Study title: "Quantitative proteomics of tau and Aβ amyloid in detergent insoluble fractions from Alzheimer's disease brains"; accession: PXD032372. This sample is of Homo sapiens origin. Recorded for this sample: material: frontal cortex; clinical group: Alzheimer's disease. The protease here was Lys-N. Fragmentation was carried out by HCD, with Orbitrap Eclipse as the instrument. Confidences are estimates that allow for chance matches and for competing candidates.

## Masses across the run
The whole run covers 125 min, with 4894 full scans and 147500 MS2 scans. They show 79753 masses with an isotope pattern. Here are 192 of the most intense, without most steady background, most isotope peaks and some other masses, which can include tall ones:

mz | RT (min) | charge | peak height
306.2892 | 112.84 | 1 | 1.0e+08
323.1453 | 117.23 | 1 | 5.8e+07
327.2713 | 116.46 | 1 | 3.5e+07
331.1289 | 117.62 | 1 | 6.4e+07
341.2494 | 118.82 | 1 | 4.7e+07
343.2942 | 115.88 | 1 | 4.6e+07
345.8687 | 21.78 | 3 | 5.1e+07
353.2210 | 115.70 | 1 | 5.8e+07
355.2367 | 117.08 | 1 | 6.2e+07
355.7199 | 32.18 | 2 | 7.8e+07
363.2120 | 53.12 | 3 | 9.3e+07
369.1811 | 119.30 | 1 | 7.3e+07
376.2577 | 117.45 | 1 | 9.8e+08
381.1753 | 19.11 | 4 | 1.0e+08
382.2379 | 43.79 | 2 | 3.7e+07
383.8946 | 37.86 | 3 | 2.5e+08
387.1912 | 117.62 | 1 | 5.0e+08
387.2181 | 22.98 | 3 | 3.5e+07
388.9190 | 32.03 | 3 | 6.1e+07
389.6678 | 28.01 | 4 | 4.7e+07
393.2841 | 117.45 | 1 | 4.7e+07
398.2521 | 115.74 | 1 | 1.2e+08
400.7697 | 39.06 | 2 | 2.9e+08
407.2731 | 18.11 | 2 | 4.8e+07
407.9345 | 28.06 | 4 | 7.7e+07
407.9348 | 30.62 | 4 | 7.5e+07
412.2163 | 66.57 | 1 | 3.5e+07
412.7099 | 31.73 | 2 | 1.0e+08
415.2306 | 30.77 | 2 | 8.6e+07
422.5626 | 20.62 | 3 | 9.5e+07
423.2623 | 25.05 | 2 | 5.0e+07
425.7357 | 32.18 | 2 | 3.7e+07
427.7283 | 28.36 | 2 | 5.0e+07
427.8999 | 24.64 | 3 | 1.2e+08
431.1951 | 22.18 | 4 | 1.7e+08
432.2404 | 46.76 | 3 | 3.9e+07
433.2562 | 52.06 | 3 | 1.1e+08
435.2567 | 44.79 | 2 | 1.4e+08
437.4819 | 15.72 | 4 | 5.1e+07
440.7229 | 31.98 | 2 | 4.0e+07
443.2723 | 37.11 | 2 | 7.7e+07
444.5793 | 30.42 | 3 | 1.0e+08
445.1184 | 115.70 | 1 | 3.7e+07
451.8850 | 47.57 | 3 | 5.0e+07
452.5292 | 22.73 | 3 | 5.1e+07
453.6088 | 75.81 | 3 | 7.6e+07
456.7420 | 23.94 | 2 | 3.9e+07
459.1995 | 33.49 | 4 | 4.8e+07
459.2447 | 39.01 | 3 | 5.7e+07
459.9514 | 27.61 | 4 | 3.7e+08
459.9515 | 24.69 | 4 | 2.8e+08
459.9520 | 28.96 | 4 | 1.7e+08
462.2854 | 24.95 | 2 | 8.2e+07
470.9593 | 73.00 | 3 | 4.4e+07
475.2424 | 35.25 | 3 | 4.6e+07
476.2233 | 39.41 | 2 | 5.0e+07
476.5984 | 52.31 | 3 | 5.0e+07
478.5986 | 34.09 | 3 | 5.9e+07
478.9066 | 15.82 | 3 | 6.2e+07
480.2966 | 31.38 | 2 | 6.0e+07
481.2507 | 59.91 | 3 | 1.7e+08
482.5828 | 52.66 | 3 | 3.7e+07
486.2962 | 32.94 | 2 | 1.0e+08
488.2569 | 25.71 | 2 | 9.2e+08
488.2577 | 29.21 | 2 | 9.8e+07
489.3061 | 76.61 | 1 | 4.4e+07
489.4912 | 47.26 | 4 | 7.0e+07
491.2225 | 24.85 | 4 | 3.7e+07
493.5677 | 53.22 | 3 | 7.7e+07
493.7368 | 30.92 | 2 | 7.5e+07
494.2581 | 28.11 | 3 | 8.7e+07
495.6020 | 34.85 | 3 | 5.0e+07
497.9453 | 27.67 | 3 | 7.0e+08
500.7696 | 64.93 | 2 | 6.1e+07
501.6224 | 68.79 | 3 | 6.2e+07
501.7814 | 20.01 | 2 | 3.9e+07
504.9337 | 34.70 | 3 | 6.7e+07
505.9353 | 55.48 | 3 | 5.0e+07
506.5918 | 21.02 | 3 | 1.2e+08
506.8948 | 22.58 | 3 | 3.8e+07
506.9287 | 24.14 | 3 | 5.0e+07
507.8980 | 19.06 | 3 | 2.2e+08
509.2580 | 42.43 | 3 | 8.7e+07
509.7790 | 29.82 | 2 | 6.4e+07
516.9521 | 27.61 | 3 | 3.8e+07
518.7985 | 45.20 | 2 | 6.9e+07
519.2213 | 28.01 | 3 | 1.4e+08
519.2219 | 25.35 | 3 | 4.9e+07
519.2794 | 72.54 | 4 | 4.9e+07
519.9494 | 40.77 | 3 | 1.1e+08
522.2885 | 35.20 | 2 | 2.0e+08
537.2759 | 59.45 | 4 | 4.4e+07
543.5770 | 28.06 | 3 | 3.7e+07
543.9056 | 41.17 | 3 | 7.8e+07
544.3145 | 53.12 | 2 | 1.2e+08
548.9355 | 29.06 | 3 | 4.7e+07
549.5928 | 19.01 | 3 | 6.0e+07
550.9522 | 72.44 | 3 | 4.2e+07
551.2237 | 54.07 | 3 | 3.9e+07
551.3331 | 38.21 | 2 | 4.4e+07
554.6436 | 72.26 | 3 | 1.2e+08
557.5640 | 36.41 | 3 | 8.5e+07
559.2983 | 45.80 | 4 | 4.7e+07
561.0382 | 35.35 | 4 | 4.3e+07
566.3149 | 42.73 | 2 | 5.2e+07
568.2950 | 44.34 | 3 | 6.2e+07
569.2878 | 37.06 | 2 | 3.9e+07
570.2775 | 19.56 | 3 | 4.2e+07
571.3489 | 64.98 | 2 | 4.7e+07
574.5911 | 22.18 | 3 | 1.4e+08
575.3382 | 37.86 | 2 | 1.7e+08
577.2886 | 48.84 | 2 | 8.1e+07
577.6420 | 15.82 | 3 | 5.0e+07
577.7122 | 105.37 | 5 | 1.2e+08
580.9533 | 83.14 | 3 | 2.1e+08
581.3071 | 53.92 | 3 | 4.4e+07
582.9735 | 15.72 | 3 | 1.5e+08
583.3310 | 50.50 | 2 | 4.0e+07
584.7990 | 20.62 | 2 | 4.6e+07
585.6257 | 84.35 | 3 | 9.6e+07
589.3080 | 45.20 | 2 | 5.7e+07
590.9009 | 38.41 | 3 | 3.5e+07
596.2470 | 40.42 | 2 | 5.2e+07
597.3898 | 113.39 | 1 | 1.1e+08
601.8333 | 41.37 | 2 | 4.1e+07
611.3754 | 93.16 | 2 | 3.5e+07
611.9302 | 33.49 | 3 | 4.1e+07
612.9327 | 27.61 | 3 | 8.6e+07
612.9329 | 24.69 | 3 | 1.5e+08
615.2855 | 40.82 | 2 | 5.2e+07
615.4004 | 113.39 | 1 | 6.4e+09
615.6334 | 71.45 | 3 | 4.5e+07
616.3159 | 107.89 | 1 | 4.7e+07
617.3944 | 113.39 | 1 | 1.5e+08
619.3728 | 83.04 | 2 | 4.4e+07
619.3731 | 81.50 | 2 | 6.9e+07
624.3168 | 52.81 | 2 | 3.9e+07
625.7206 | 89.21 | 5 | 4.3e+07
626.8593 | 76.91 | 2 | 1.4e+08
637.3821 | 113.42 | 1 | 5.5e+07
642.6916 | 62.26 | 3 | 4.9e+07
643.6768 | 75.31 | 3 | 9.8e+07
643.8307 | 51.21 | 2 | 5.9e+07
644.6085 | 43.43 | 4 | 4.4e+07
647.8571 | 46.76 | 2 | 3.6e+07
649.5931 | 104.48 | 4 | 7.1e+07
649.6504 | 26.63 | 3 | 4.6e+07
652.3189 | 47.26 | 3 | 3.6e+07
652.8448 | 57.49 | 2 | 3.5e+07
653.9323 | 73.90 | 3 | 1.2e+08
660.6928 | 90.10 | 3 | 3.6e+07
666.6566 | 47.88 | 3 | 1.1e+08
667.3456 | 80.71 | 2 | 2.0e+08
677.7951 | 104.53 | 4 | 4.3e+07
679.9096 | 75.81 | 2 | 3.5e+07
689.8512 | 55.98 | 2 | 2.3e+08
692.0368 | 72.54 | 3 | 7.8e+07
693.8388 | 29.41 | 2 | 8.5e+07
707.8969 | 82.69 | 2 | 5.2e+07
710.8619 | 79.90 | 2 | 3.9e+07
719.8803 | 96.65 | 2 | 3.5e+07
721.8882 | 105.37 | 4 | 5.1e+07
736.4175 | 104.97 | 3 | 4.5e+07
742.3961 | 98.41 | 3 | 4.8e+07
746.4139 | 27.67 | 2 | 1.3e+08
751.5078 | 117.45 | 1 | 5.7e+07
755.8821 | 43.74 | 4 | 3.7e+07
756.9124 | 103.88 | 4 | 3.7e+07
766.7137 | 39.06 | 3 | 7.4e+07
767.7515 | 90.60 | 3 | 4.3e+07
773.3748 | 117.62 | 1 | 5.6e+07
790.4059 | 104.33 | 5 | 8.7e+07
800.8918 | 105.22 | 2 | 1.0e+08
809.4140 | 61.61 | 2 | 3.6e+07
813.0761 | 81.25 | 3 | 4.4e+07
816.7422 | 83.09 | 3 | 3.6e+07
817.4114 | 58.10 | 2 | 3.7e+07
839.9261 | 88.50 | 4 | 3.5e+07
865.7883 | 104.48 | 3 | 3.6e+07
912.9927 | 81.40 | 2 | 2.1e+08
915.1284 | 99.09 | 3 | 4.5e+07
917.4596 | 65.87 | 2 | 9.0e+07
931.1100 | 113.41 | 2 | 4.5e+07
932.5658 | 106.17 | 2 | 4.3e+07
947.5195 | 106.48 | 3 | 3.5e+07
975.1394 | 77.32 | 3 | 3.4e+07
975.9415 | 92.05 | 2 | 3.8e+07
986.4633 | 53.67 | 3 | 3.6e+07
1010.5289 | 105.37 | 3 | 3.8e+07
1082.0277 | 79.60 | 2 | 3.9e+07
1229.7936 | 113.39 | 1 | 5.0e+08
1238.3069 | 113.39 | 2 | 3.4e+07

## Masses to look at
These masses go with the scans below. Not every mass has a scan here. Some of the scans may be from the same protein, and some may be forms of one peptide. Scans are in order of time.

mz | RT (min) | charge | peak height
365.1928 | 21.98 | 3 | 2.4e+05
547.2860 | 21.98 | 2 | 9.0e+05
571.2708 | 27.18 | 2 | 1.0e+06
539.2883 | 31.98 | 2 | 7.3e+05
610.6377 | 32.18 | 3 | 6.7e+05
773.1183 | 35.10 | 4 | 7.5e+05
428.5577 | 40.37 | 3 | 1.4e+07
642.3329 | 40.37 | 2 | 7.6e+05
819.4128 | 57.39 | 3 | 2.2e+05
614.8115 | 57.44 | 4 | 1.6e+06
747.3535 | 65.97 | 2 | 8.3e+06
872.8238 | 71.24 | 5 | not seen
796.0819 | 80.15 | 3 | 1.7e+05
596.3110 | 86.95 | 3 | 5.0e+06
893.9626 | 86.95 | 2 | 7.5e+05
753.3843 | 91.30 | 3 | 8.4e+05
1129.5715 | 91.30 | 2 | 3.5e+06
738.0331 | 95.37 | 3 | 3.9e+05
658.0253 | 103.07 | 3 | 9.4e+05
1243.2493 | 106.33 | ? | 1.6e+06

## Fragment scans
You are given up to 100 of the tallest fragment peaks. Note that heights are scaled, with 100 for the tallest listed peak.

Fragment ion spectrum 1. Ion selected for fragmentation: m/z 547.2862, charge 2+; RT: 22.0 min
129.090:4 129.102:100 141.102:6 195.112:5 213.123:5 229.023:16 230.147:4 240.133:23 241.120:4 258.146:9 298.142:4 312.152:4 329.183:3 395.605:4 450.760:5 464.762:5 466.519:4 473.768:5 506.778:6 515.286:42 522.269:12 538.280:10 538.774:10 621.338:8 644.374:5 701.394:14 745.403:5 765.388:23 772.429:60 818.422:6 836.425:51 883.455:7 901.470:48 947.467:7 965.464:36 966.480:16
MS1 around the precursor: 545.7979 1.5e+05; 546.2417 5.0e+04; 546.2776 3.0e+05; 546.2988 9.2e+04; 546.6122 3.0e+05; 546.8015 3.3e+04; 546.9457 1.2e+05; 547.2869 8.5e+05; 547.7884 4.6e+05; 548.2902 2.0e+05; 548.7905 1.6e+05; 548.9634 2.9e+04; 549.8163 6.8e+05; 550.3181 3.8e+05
Interpreted peaks: {"230.147": "a2", "240.133": "b2-H2O", "241.120": "b2-NH3", "258.146": "b2", "312.152": "b3-NH3", "329.183": "b3", "464.762": "b9++", "515.286": "precursor-CH4SO++", "522.269": "y4", "538.280": "precursor-H2O++", "538.774": "precursor-NH3++", "621.338": "y5", "644.374": "y6-CH4SO", "701.394": "y7-CH4SO", "765.388": "y7", "772.429": "b8", "818.422": "y8-H2O", "836.425": "y8", "901.470": "y9-CH4SO", "947.467": "y9-H2O", "965.464": "y9"}
Peptide call: KEAGSVSLRM(+15.99) - 0.99
Protein: Spectrin alpha chain, non-erythrocytic 1 (SPTAN1, Q13813)

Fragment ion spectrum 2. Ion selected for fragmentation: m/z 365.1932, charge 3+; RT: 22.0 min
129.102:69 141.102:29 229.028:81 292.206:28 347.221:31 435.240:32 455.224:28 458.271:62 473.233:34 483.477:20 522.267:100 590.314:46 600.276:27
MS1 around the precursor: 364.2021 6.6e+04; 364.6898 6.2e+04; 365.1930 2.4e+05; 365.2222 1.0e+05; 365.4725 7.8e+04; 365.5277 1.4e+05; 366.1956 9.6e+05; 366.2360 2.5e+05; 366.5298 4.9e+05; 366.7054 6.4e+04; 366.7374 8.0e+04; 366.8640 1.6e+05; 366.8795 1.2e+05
Interpreted peaks: {"435.240": "y3", "455.224": "b5-H2O", "458.271": "y4-CH4SO", "473.233": "b5", "522.267": "y4"}
Peptide call: KEAGSVSLRM(+15.99) - 0.90
Protein: Spectrin alpha chain, non-erythrocytic 1 (SPTAN1, Q13813)

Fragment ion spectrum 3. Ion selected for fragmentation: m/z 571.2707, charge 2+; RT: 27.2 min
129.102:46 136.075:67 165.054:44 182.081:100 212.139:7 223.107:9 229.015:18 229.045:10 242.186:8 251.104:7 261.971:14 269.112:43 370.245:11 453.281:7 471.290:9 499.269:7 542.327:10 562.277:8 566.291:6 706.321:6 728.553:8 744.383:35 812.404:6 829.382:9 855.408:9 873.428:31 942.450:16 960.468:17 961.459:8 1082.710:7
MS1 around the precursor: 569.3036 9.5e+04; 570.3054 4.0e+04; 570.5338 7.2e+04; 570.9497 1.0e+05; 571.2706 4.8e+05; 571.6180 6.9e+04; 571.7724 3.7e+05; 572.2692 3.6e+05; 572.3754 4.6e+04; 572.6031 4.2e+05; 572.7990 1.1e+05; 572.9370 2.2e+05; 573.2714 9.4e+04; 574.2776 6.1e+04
Interpreted peaks: {"136.075": "Y immonium", "182.081": "y1", "242.186": "b2", "251.104": "y2-H2O", "269.112": "y2", "370.245": "b3", "453.281": "b4-H2O", "471.290": "b4", "542.327": "b5", "744.383": "b7", "873.428": "b8", "942.450": "b9-H2O", "960.468": "b9"}
Peptide call: KLQTASDESY - 0.99
Protein: Spectrin alpha chain, non-erythrocytic 1 (SPTAN1, Q13813)

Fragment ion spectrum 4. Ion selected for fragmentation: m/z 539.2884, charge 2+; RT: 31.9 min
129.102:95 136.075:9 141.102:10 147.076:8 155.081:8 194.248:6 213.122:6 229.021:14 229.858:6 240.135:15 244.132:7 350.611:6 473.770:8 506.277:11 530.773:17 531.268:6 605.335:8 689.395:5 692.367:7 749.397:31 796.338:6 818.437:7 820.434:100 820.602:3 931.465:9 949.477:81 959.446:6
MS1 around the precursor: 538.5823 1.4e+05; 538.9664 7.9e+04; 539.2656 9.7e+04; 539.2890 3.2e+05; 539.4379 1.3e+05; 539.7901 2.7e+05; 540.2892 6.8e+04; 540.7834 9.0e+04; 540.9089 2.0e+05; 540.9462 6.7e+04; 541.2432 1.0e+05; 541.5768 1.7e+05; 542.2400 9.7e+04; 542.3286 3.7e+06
Relative to scan 1, this peptide measures about 16.00 Da lighter. Moved by the same mass: that scan's y4 to 506.277, y5 to 605.335, y7 to 749.397, y8 to 820.434, y9 to 949.477.
Interpreted peaks: {"240.135": "b2-H2O", "506.277": "y4", "530.773": "precursor-NH3++", "605.335": "y5", "692.367": "y6", "749.397": "y7", "820.434": "y8", "931.465": "y9-H2O", "949.477": "y9"}
Peptide call: KEAGSVSLRM - 0.99
Protein: Spectrin alpha chain, non-erythrocytic 1 (SPTAN1, Q13813)

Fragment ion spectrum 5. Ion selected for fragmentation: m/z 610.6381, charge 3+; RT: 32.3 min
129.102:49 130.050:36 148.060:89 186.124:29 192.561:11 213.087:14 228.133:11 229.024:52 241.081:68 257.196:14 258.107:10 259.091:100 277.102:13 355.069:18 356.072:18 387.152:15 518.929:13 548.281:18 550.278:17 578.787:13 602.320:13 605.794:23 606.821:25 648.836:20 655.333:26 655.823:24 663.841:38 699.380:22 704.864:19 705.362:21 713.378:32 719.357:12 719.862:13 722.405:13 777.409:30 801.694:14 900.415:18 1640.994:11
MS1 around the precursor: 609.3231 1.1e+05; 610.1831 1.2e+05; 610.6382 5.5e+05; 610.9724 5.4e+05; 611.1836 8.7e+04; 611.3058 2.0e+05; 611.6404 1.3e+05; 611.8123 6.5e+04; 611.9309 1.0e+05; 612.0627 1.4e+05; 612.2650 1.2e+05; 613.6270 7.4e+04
Interpreted peaks: {"129.102": "b2++", "130.050": "y1-H2O", "148.060": "y1", "228.133": "int IN", "257.196": "b2", "258.107": "int QE", "259.091": "y2-H2O", "277.102": "y2", "387.152": "y3-H2O", "550.278": "b9++", "606.821": "b10++", "655.333": "b11-NH3++", "663.841": "b11++", "704.864": "b12-NH3++", "705.362": "b12-NH3++ M+1", "713.378": "b12++", "777.409": "b13++", "900.415": "b7"}
Peptide call: KKHEDFDKAINVQEE - 0.99
Protein: Spectrin alpha chain, non-erythrocytic 1 (SPTAN1, Q13813)

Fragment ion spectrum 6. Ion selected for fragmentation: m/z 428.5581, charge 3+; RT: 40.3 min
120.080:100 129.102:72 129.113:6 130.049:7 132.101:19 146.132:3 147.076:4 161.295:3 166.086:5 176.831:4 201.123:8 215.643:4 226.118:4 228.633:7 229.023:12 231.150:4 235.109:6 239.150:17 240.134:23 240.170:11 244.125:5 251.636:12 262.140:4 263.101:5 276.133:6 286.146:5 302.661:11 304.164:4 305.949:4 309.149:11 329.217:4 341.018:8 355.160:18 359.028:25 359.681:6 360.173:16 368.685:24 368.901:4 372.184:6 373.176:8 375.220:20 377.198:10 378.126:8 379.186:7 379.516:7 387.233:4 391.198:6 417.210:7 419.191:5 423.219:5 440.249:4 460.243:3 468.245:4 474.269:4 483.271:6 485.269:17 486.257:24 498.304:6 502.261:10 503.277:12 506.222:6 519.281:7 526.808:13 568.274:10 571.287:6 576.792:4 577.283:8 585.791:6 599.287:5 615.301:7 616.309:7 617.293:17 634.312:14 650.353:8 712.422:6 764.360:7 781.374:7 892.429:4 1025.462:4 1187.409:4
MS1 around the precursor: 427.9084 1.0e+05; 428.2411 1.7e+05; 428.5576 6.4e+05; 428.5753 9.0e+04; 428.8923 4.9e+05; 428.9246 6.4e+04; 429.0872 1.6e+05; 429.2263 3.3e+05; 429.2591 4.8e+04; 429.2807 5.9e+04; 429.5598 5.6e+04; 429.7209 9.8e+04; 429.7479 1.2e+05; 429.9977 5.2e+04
Interpreted peaks: {"120.080": "F immonium", "129.102": "b2++", "132.101": "y1", "235.109": "int FD-CO", "240.170": "b2-NH3", "251.636": "b4-NH3++", "263.101": "int FD", "276.133": "int FQ", "309.149": "b5-NH3++", "372.184": "int QKD", "375.220": "y3", "378.126": "int FDD", "387.233": "b3-NH3", "391.198": "b6++", "485.269": "y4-H2O", "486.257": "y4-NH3", "502.261": "b4-NH3", "503.277": "y4", "506.222": "int KFDD", "519.281": "b8++", "568.274": "b9-NH3++", "576.792": "b9++", "616.309": "b5-H2O", "617.293": "b5-NH3", "634.312": "b5", "650.353": "y5", "764.360": "b6-NH3", "781.374": "b6", "892.429": "b7-NH3"}
Peptide call: KKFDDFQKDL - 0.99
Protein: Spectrin alpha chain, non-erythrocytic 1 (SPTAN1, Q13813)

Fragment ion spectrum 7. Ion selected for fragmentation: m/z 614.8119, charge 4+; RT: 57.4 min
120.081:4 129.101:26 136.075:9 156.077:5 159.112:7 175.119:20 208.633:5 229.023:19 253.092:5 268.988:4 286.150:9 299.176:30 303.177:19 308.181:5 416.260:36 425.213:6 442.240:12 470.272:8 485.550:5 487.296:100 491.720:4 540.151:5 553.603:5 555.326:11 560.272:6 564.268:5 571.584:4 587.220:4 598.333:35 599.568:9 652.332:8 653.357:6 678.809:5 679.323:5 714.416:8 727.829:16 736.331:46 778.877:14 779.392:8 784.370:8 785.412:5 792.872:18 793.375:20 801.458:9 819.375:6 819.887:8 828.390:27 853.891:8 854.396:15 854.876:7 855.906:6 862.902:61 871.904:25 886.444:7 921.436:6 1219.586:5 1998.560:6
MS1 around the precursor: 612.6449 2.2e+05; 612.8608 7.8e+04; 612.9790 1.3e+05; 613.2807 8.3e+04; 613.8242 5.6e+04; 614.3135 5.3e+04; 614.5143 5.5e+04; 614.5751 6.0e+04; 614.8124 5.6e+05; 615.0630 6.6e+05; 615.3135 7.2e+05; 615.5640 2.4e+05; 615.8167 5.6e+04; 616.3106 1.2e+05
Interpreted peaks: {"136.075": "Y immonium", "175.119": "y1", "208.633": "y3++", "253.092": "int HD", "286.150": "y2-NH3", "303.177": "y2", "308.181": "y5++", "416.260": "y3", "425.213": "b4-NH3", "442.240": "b4", "470.272": "y4-NH3", "487.296": "y4", "555.326": "b5", "598.333": "y5-NH3", "652.332": "b6-NH3", "678.809": "b12++", "714.416": "y6", "736.331": "b13++", "784.370": "b14-NH3++", "792.872": "b14++", "793.375": "b14++ M+1", "801.458": "y7", "819.375": "b15-H2O++", "819.887": "b15-NH3++", "828.390": "b15++", "862.902": "b16-H2O++", "871.904": "b16++", "921.436": "b17++", "1219.586": "b11"}
Peptide call: KNQALNTDNYGHDLASVQALQR - 0.99
Protein: Spectrin alpha chain, non-erythrocytic 1 (SPTAN1, Q13813)

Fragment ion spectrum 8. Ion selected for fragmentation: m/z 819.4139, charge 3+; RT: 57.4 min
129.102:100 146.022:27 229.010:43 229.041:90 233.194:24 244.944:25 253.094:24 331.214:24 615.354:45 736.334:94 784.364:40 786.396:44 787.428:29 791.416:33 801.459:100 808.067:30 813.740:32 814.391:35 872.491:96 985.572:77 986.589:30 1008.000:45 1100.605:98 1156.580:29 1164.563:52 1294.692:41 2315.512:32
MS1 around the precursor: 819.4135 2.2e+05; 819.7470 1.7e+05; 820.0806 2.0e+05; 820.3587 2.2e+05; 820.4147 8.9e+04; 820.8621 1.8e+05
Interpreted peaks: {"253.094": "int HD", "615.354": "y5", "736.334": "b13++", "784.364": "b14-NH3++", "786.396": "y14++", "801.459": "y7", "813.740": "precursor-NH3+++", "872.491": "y8", "985.572": "y9", "1008.000": "y18++", "1100.605": "y10", "1164.563": "y21++", "1294.692": "y12"}
Peptide call: KNQALNTDNYGHDLASVQALQR - 0.90
Protein: Spectrin alpha chain, non-erythrocytic 1 (SPTAN1, Q13813)

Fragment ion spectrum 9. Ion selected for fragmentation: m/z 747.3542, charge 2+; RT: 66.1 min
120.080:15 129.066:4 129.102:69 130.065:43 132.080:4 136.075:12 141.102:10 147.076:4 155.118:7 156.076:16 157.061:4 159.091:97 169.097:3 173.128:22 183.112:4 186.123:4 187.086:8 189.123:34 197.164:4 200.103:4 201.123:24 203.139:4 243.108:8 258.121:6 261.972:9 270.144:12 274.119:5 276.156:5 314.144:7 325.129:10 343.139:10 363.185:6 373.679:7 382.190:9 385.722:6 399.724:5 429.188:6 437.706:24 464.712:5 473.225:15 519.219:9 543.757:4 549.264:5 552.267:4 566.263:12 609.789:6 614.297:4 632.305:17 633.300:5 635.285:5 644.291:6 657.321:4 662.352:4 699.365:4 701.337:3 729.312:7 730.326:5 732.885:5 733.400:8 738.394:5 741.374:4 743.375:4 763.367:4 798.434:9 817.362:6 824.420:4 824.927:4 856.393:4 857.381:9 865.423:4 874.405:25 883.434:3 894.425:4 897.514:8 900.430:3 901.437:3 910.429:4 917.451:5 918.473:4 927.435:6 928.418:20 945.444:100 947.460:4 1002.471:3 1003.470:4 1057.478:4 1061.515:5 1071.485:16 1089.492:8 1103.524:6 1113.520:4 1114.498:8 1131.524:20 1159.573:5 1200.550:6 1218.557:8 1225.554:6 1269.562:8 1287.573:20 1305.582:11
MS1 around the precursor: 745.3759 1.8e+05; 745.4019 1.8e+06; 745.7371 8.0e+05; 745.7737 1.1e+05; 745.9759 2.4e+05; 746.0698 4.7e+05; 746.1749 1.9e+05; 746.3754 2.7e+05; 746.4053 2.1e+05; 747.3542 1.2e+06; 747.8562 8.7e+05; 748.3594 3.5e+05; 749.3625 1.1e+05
Interpreted peaks: {"159.091": "W immonium", "173.128": "int SL-CO", "183.112": "int SL-H2O", "189.123": "y2", "200.103": "int QA", "201.123": "int SL", "243.108": "int NQ", "258.121": "int AW", "274.119": "int WS", "276.156": "y3", "314.144": "int NQA", "363.185": "y4", "373.679": "b6++", "429.188": "b7-NH3++", "437.706": "b7++", "464.712": "b8-NH3++", "473.225": "b8++", "519.219": "b4", "549.264": "y5", "566.263": "b9++", "614.297": "b5-H2O", "632.305": "b5", "644.291": "b11-H2O++", "729.312": "b6-NH3", "856.393": "b7-H2O", "857.381": "b7-NH3", "874.405": "b7", "917.451": "a8", "927.435": "b8-H2O", "928.418": "b8-NH3", "945.444": "b8", "1103.524": "a9", "1113.520": "b9-H2O", "1114.498": "b9-NH3", "1131.524": "b9", "1200.550": "b10-H2O", "1218.557": "b10", "1287.573": "b11-H2O", "1305.582": "b11"}
Peptide call: KC(+57.02)TELNQAWSSLG - 0.99
Protein: Spectrin alpha chain, non-erythrocytic 1 (SPTAN1, Q13813)

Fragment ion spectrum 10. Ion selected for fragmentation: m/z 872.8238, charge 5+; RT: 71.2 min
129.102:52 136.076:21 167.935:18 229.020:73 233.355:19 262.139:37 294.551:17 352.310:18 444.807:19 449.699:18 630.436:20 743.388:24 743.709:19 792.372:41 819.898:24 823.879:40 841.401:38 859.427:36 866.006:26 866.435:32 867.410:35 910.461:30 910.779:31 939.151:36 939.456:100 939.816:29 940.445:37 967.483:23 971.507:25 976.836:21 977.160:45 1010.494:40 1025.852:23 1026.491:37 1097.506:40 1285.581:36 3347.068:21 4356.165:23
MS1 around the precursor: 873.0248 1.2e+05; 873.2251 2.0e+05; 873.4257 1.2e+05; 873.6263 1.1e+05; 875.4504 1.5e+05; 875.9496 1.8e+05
Interpreted peaks: {"262.139": "y2", "792.372": "y7", "939.151": "b25+++", "939.456": "y8", "976.836": "b26+++", "1010.494": "y9", "1025.852": "b27+++", "1097.506": "y10", "1285.581": "y12"}
Peptide call: KHQLLEADISAHEDRLKDLNSQADSLM(+15.99)TSSAFDTSQVKD - 0.60
Protein: Spectrin alpha chain, non-erythrocytic 1 (SPTAN1, Q13813), if the peptide is right

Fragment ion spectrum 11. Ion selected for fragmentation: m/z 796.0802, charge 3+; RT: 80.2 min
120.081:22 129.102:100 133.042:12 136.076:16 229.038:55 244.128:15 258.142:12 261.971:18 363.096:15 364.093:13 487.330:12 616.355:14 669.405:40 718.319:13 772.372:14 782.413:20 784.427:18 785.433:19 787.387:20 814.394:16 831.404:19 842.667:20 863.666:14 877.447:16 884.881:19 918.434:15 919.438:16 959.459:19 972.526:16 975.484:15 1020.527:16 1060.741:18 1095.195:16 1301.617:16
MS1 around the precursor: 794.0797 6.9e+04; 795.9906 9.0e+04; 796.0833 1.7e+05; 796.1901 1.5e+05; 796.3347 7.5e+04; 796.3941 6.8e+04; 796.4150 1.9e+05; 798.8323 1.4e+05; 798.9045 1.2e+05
Interpreted peaks: {"129.102": "y1-H2O", "258.142": "b2", "616.355": "y5", "772.372": "b15++", "959.459": "b9", "972.526": "y8", "1020.527": "y19-H2O++", "1301.617": "b13"}
Peptide call: KEAALTSEEVGADLEQVEVLQK - 0.90
Protein: Spectrin alpha chain, non-erythrocytic 1 (SPTAN1, Q13813)

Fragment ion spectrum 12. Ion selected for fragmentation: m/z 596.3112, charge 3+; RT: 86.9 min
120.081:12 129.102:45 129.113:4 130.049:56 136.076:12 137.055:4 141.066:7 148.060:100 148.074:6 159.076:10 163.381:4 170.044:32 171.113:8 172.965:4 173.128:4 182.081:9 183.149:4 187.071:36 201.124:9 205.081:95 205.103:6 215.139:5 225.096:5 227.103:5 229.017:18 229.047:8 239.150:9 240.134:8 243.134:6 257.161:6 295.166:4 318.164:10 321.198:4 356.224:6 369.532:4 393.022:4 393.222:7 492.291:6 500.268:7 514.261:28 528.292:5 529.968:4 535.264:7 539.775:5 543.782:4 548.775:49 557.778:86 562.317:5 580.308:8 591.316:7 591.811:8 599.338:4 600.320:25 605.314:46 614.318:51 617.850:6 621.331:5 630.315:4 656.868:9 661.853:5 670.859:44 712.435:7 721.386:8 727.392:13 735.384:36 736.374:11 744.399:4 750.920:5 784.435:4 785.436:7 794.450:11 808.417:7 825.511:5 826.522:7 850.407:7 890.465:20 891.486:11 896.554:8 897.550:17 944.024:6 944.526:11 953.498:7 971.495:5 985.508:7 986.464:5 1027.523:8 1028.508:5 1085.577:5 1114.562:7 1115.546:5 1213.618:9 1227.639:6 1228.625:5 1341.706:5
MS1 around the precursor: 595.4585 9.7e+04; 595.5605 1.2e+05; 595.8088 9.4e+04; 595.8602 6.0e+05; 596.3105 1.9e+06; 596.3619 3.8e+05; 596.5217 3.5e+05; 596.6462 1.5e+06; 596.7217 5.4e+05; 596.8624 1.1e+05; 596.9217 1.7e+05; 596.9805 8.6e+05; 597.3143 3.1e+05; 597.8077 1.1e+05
Interpreted peaks: {"120.081": "b2-H2O++", "130.049": "y1-H2O", "136.076": "Y immonium", "148.060": "y1", "171.113": "int LG", "173.128": "int SL-CO", "187.071": "y2-H2O", "201.124": "int SL", "205.081": "y2", "215.139": "int EL-CO", "225.096": "int HS", "239.150": "b2-H2O", "240.134": "b2-NH3", "243.134": "int EL", "257.161": "b2", "318.164": "y3", "356.224": "b3", "514.261": "b8++", "548.775": "b9-H2O++", "557.778": "b9++", "605.314": "b10-H2O++", "614.318": "b5", "661.853": "b11-H2O++", "670.859": "b11++", "727.392": "b6", "735.384": "b12++", "890.465": "b7", "1027.523": "b8", "1114.562": "b9", "1227.639": "b10"}
Peptide call: KQVEELYHSLLELGE - 0.99
Protein: Spectrin alpha chain, non-erythrocytic 1 (SPTAN1, Q13813)

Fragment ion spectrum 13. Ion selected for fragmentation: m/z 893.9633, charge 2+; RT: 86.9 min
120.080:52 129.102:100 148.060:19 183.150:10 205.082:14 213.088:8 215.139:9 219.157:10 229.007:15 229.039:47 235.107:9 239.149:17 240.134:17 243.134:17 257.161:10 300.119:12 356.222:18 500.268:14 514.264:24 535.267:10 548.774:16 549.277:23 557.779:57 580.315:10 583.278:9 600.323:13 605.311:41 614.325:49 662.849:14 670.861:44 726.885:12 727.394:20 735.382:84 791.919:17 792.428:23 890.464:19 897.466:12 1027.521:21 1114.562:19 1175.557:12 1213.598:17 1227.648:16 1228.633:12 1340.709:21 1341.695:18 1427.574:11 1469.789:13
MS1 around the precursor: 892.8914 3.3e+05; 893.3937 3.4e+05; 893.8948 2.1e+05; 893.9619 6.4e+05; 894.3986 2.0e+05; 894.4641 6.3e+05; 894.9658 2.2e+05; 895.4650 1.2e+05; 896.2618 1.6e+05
Same neutral mass as scan 12, in a different charge state and at about the same time. The peaks in common include that scan's b8++, b9, b9++, b10, b11++, b12++, y1 and y2.
Interpreted peaks: {"148.060": "y1", "205.082": "y2", "215.139": "int EL-CO", "239.149": "b2-H2O", "240.134": "b2-NH3", "243.134": "int EL", "257.161": "b2", "356.222": "b3", "514.264": "b8++", "548.774": "b9-H2O++", "549.277": "b9-NH3++", "557.779": "b9++", "605.311": "b10-H2O++", "614.325": "b5", "670.861": "b11++", "726.885": "b12-NH3++", "727.394": "b6", "735.382": "b12++", "791.919": "b13++", "890.464": "b7", "897.466": "y8", "1027.521": "b8", "1114.562": "b9", "1227.648": "b10", "1340.709": "b11", "1469.789": "b12"}
Peptide call: KQVEELYHSLLELGE - 0.99
Protein: Spectrin alpha chain, non-erythrocytic 1 (SPTAN1, Q13813)

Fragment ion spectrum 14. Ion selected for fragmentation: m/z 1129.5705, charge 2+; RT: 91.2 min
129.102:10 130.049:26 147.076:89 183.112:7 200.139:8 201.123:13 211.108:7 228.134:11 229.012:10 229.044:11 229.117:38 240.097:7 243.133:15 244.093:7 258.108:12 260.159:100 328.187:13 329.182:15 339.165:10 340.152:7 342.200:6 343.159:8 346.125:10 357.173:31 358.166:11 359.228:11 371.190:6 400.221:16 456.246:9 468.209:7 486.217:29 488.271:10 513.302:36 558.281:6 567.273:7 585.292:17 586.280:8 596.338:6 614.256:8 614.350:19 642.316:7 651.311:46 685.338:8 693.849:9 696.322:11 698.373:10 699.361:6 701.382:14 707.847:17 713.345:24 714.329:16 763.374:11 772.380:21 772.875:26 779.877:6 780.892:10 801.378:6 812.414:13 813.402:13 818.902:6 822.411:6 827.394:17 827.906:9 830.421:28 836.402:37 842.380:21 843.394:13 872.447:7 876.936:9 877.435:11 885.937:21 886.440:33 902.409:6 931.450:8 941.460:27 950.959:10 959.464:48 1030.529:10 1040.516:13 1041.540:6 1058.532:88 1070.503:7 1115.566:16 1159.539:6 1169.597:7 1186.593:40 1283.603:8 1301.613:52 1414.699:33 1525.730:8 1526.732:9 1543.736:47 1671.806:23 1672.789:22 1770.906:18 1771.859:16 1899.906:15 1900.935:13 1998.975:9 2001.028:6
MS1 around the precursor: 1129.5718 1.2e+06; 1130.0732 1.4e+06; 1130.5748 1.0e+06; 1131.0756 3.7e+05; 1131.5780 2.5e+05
Relative to scan 11, this peptide measures about 128.09 Da lighter. The peaks in common include that scan's b9, b13 and b15++. Shifted by that mass: that scan's y5 to 488.271 (y4 here).
Interpreted peaks: {"130.049": "y1-NH3", "147.076": "y1", "200.139": "int QV-CO", "201.123": "int EV-CO", "211.108": "int EV-H2O", "228.134": "int QV", "229.117": "int EV", "240.097": "int EQ-H2O", "243.133": "y2-NH3", "244.093": "int GAD", "258.108": "int EQ", "260.159": "y2", "328.187": "int VEV", "329.182": "b3", "339.165": "int EQV-H2O", "342.200": "y3-NH3", "343.159": "int VGAD", "346.125": "int SEE", "357.173": "int EQV", "359.228": "y3", "371.190": "int LEQ", "400.221": "b4", "456.246": "int QVEV", "486.217": "int DLEQ", "488.271": "y4", "513.302": "b5", "558.281": "b11++", "585.292": "b12-NH3++", "596.338": "b6-H2O", "614.350": "b6", "642.316": "b13-H2O++", "651.311": "b13++", "698.373": "y6-NH3", "701.382": "b7", "707.847": "b14++", "763.374": "b15-H2O++", "772.380": "b15++", "772.875": "b15++ M+1", "812.414": "b8-H2O", "813.402": "b8-NH3", "827.394": "b16-H2O++", "830.421": "b8", "836.402": "b16++", "876.936": "b17-H2O++", "877.435": "b17-NH3++", "885.937": "b17++", "886.440": "b17++ M+1", "941.460": "b9-H2O", "959.464": "b9", "1040.516": "b10-H2O", "1058.532": "b10", "1115.566": "b11", "1186.593": "b12", "1283.603": "b13-H2O", "1301.613": "b13", "1414.699": "b14", "1525.730": "b15-H2O", "1526.732": "b15-NH3", "1543.736": "b15", "1671.806": "b16", "1899.906": "b18", "1998.975": "b19"}
Peptide call: KEAALTSEEVGADLEQVEVLQ - 0.99
Protein: Spectrin alpha chain, non-erythrocytic 1 (SPTAN1, Q13813)

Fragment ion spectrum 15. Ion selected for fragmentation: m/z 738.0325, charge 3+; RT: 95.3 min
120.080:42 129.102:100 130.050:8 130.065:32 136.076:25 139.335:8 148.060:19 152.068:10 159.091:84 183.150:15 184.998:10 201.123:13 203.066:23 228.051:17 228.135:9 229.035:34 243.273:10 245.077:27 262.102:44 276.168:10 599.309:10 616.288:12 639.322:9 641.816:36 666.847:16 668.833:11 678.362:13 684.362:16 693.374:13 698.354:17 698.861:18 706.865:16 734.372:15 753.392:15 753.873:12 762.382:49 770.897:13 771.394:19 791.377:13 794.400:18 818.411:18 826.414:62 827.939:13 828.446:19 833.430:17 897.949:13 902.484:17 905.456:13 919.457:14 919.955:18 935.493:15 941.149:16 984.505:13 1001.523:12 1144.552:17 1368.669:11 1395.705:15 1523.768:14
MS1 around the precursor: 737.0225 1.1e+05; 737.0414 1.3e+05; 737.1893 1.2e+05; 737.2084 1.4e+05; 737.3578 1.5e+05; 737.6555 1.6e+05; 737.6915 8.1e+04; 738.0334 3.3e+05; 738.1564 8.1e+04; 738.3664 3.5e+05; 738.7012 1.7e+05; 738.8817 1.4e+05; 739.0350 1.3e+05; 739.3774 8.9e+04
Interpreted peaks: {"120.080": "F immonium", "130.050": "y1-H2O", "148.060": "y1", "159.091": "W immonium", "245.077": "y2-NH3", "262.102": "y2", "276.168": "b2", "641.816": "b10++", "698.354": "b11++", "698.861": "b11++ M+1", "753.392": "b12-H2O++", "753.873": "b12-NH3++", "762.382": "b12++", "826.414": "b13++", "919.457": "b14++", "919.955": "b14++ M+1", "1395.705": "b11", "1523.768": "b12"}
Peptide call: KFM(+15.99)LFREANELQQWINE - 0.99
Protein: Spectrin alpha chain, non-erythrocytic 1 (SPTAN1, Q13813)

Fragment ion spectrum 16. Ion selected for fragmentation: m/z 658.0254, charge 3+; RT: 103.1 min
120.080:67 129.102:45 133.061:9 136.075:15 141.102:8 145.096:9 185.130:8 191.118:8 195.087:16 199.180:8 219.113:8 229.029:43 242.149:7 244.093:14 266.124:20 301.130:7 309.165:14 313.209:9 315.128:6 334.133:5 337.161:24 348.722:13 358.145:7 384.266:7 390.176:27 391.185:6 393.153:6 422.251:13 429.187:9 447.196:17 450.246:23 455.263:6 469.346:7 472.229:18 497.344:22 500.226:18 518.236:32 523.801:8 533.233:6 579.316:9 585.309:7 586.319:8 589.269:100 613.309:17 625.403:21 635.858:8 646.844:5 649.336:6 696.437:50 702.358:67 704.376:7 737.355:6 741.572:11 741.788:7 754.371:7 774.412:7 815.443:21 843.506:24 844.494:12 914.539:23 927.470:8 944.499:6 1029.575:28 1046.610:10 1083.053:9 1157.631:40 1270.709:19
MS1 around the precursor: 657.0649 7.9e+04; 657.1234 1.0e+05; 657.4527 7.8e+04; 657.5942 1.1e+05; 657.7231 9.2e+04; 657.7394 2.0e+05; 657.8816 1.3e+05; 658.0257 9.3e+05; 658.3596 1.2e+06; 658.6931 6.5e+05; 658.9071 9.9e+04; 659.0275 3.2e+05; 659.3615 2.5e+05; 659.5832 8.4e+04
Interpreted peaks: {"120.080": "F immonium", "136.075": "Y immonium", "185.130": "int IA", "191.118": "int AF-CO", "195.087": "int GH", "219.113": "int AF", "242.149": "int LQ", "244.093": "int DQ", "266.124": "int AGH", "301.130": "int HY", "313.209": "b6++", "315.128": "int ADQ", "337.161": "int AAGH", "348.722": "b7++", "384.266": "b4", "390.176": "y3", "422.251": "b8++", "429.187": "y4-H2O", "447.196": "y4", "469.346": "a5", "497.344": "b5", "518.236": "y5", "579.316": "b11++", "589.269": "y6", "625.403": "b6", "635.858": "b12++", "696.437": "b7", "702.358": "y7", "815.443": "y8", "843.506": "b8", "914.539": "b9", "1029.575": "b10", "1157.631": "b11", "1270.709": "b12"}
Peptide call: KIAALQAFADQLIAAGHYA - 0.99
Protein: Spectrin alpha chain, non-erythrocytic 1 (SPTAN1, Q13813)

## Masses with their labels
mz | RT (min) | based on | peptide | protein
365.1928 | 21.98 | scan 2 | KEAGSVSLRM(+15.99) | SPTAN1
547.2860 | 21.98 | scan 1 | KEAGSVSLRM(+15.99) | SPTAN1
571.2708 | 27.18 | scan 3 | KLQTASDESY | SPTAN1
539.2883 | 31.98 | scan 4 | KEAGSVSLRM | SPTAN1
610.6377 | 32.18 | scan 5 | KKHEDFDKAINVQEE | SPTAN1
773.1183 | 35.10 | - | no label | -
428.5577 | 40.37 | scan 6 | KKFDDFQKDL | SPTAN1
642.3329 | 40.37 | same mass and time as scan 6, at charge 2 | KKFDDFQKDL | SPTAN1
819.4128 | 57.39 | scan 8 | KNQALNTDNYGHDLASVQALQR | SPTAN1
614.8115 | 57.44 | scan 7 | KNQALNTDNYGHDLASVQALQR | SPTAN1
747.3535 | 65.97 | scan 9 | KC(+57.02)TELNQAWSSLG | SPTAN1
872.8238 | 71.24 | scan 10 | KHQLLEADISAHEDRLKDLNSQADSLM(+15.99)TSSAFDTSQVKD (uncertain) | SPTAN1, if the peptide is right
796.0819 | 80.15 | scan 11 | KEAALTSEEVGADLEQVEVLQK | SPTAN1
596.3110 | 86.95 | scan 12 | KQVEELYHSLLELGE | SPTAN1
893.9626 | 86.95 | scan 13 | KQVEELYHSLLELGE | SPTAN1
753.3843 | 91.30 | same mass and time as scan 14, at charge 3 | KEAALTSEEVGADLEQVEVLQ | SPTAN1
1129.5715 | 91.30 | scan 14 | KEAALTSEEVGADLEQVEVLQ | SPTAN1
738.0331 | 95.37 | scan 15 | KFM(+15.99)LFREANELQQWINE | SPTAN1
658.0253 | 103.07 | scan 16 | KIAALQAFADQLIAAGHYA | SPTAN1
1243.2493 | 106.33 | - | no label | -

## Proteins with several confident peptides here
- Scans 1, 2, 3, 4, 5, 6, 7, 8, 9, 11, 12, 13, 14, 15 and 16: 11 peptides of Spectrin alpha chain, non-erythrocytic 1 (SPTAN1, Q13813). These scans cover residues 1057-1081, 1093-1140, 1252-1273, 1313-1325, 1485-1518 and 1570-1579 of its 2472 residues. Scan 10 may belong here too.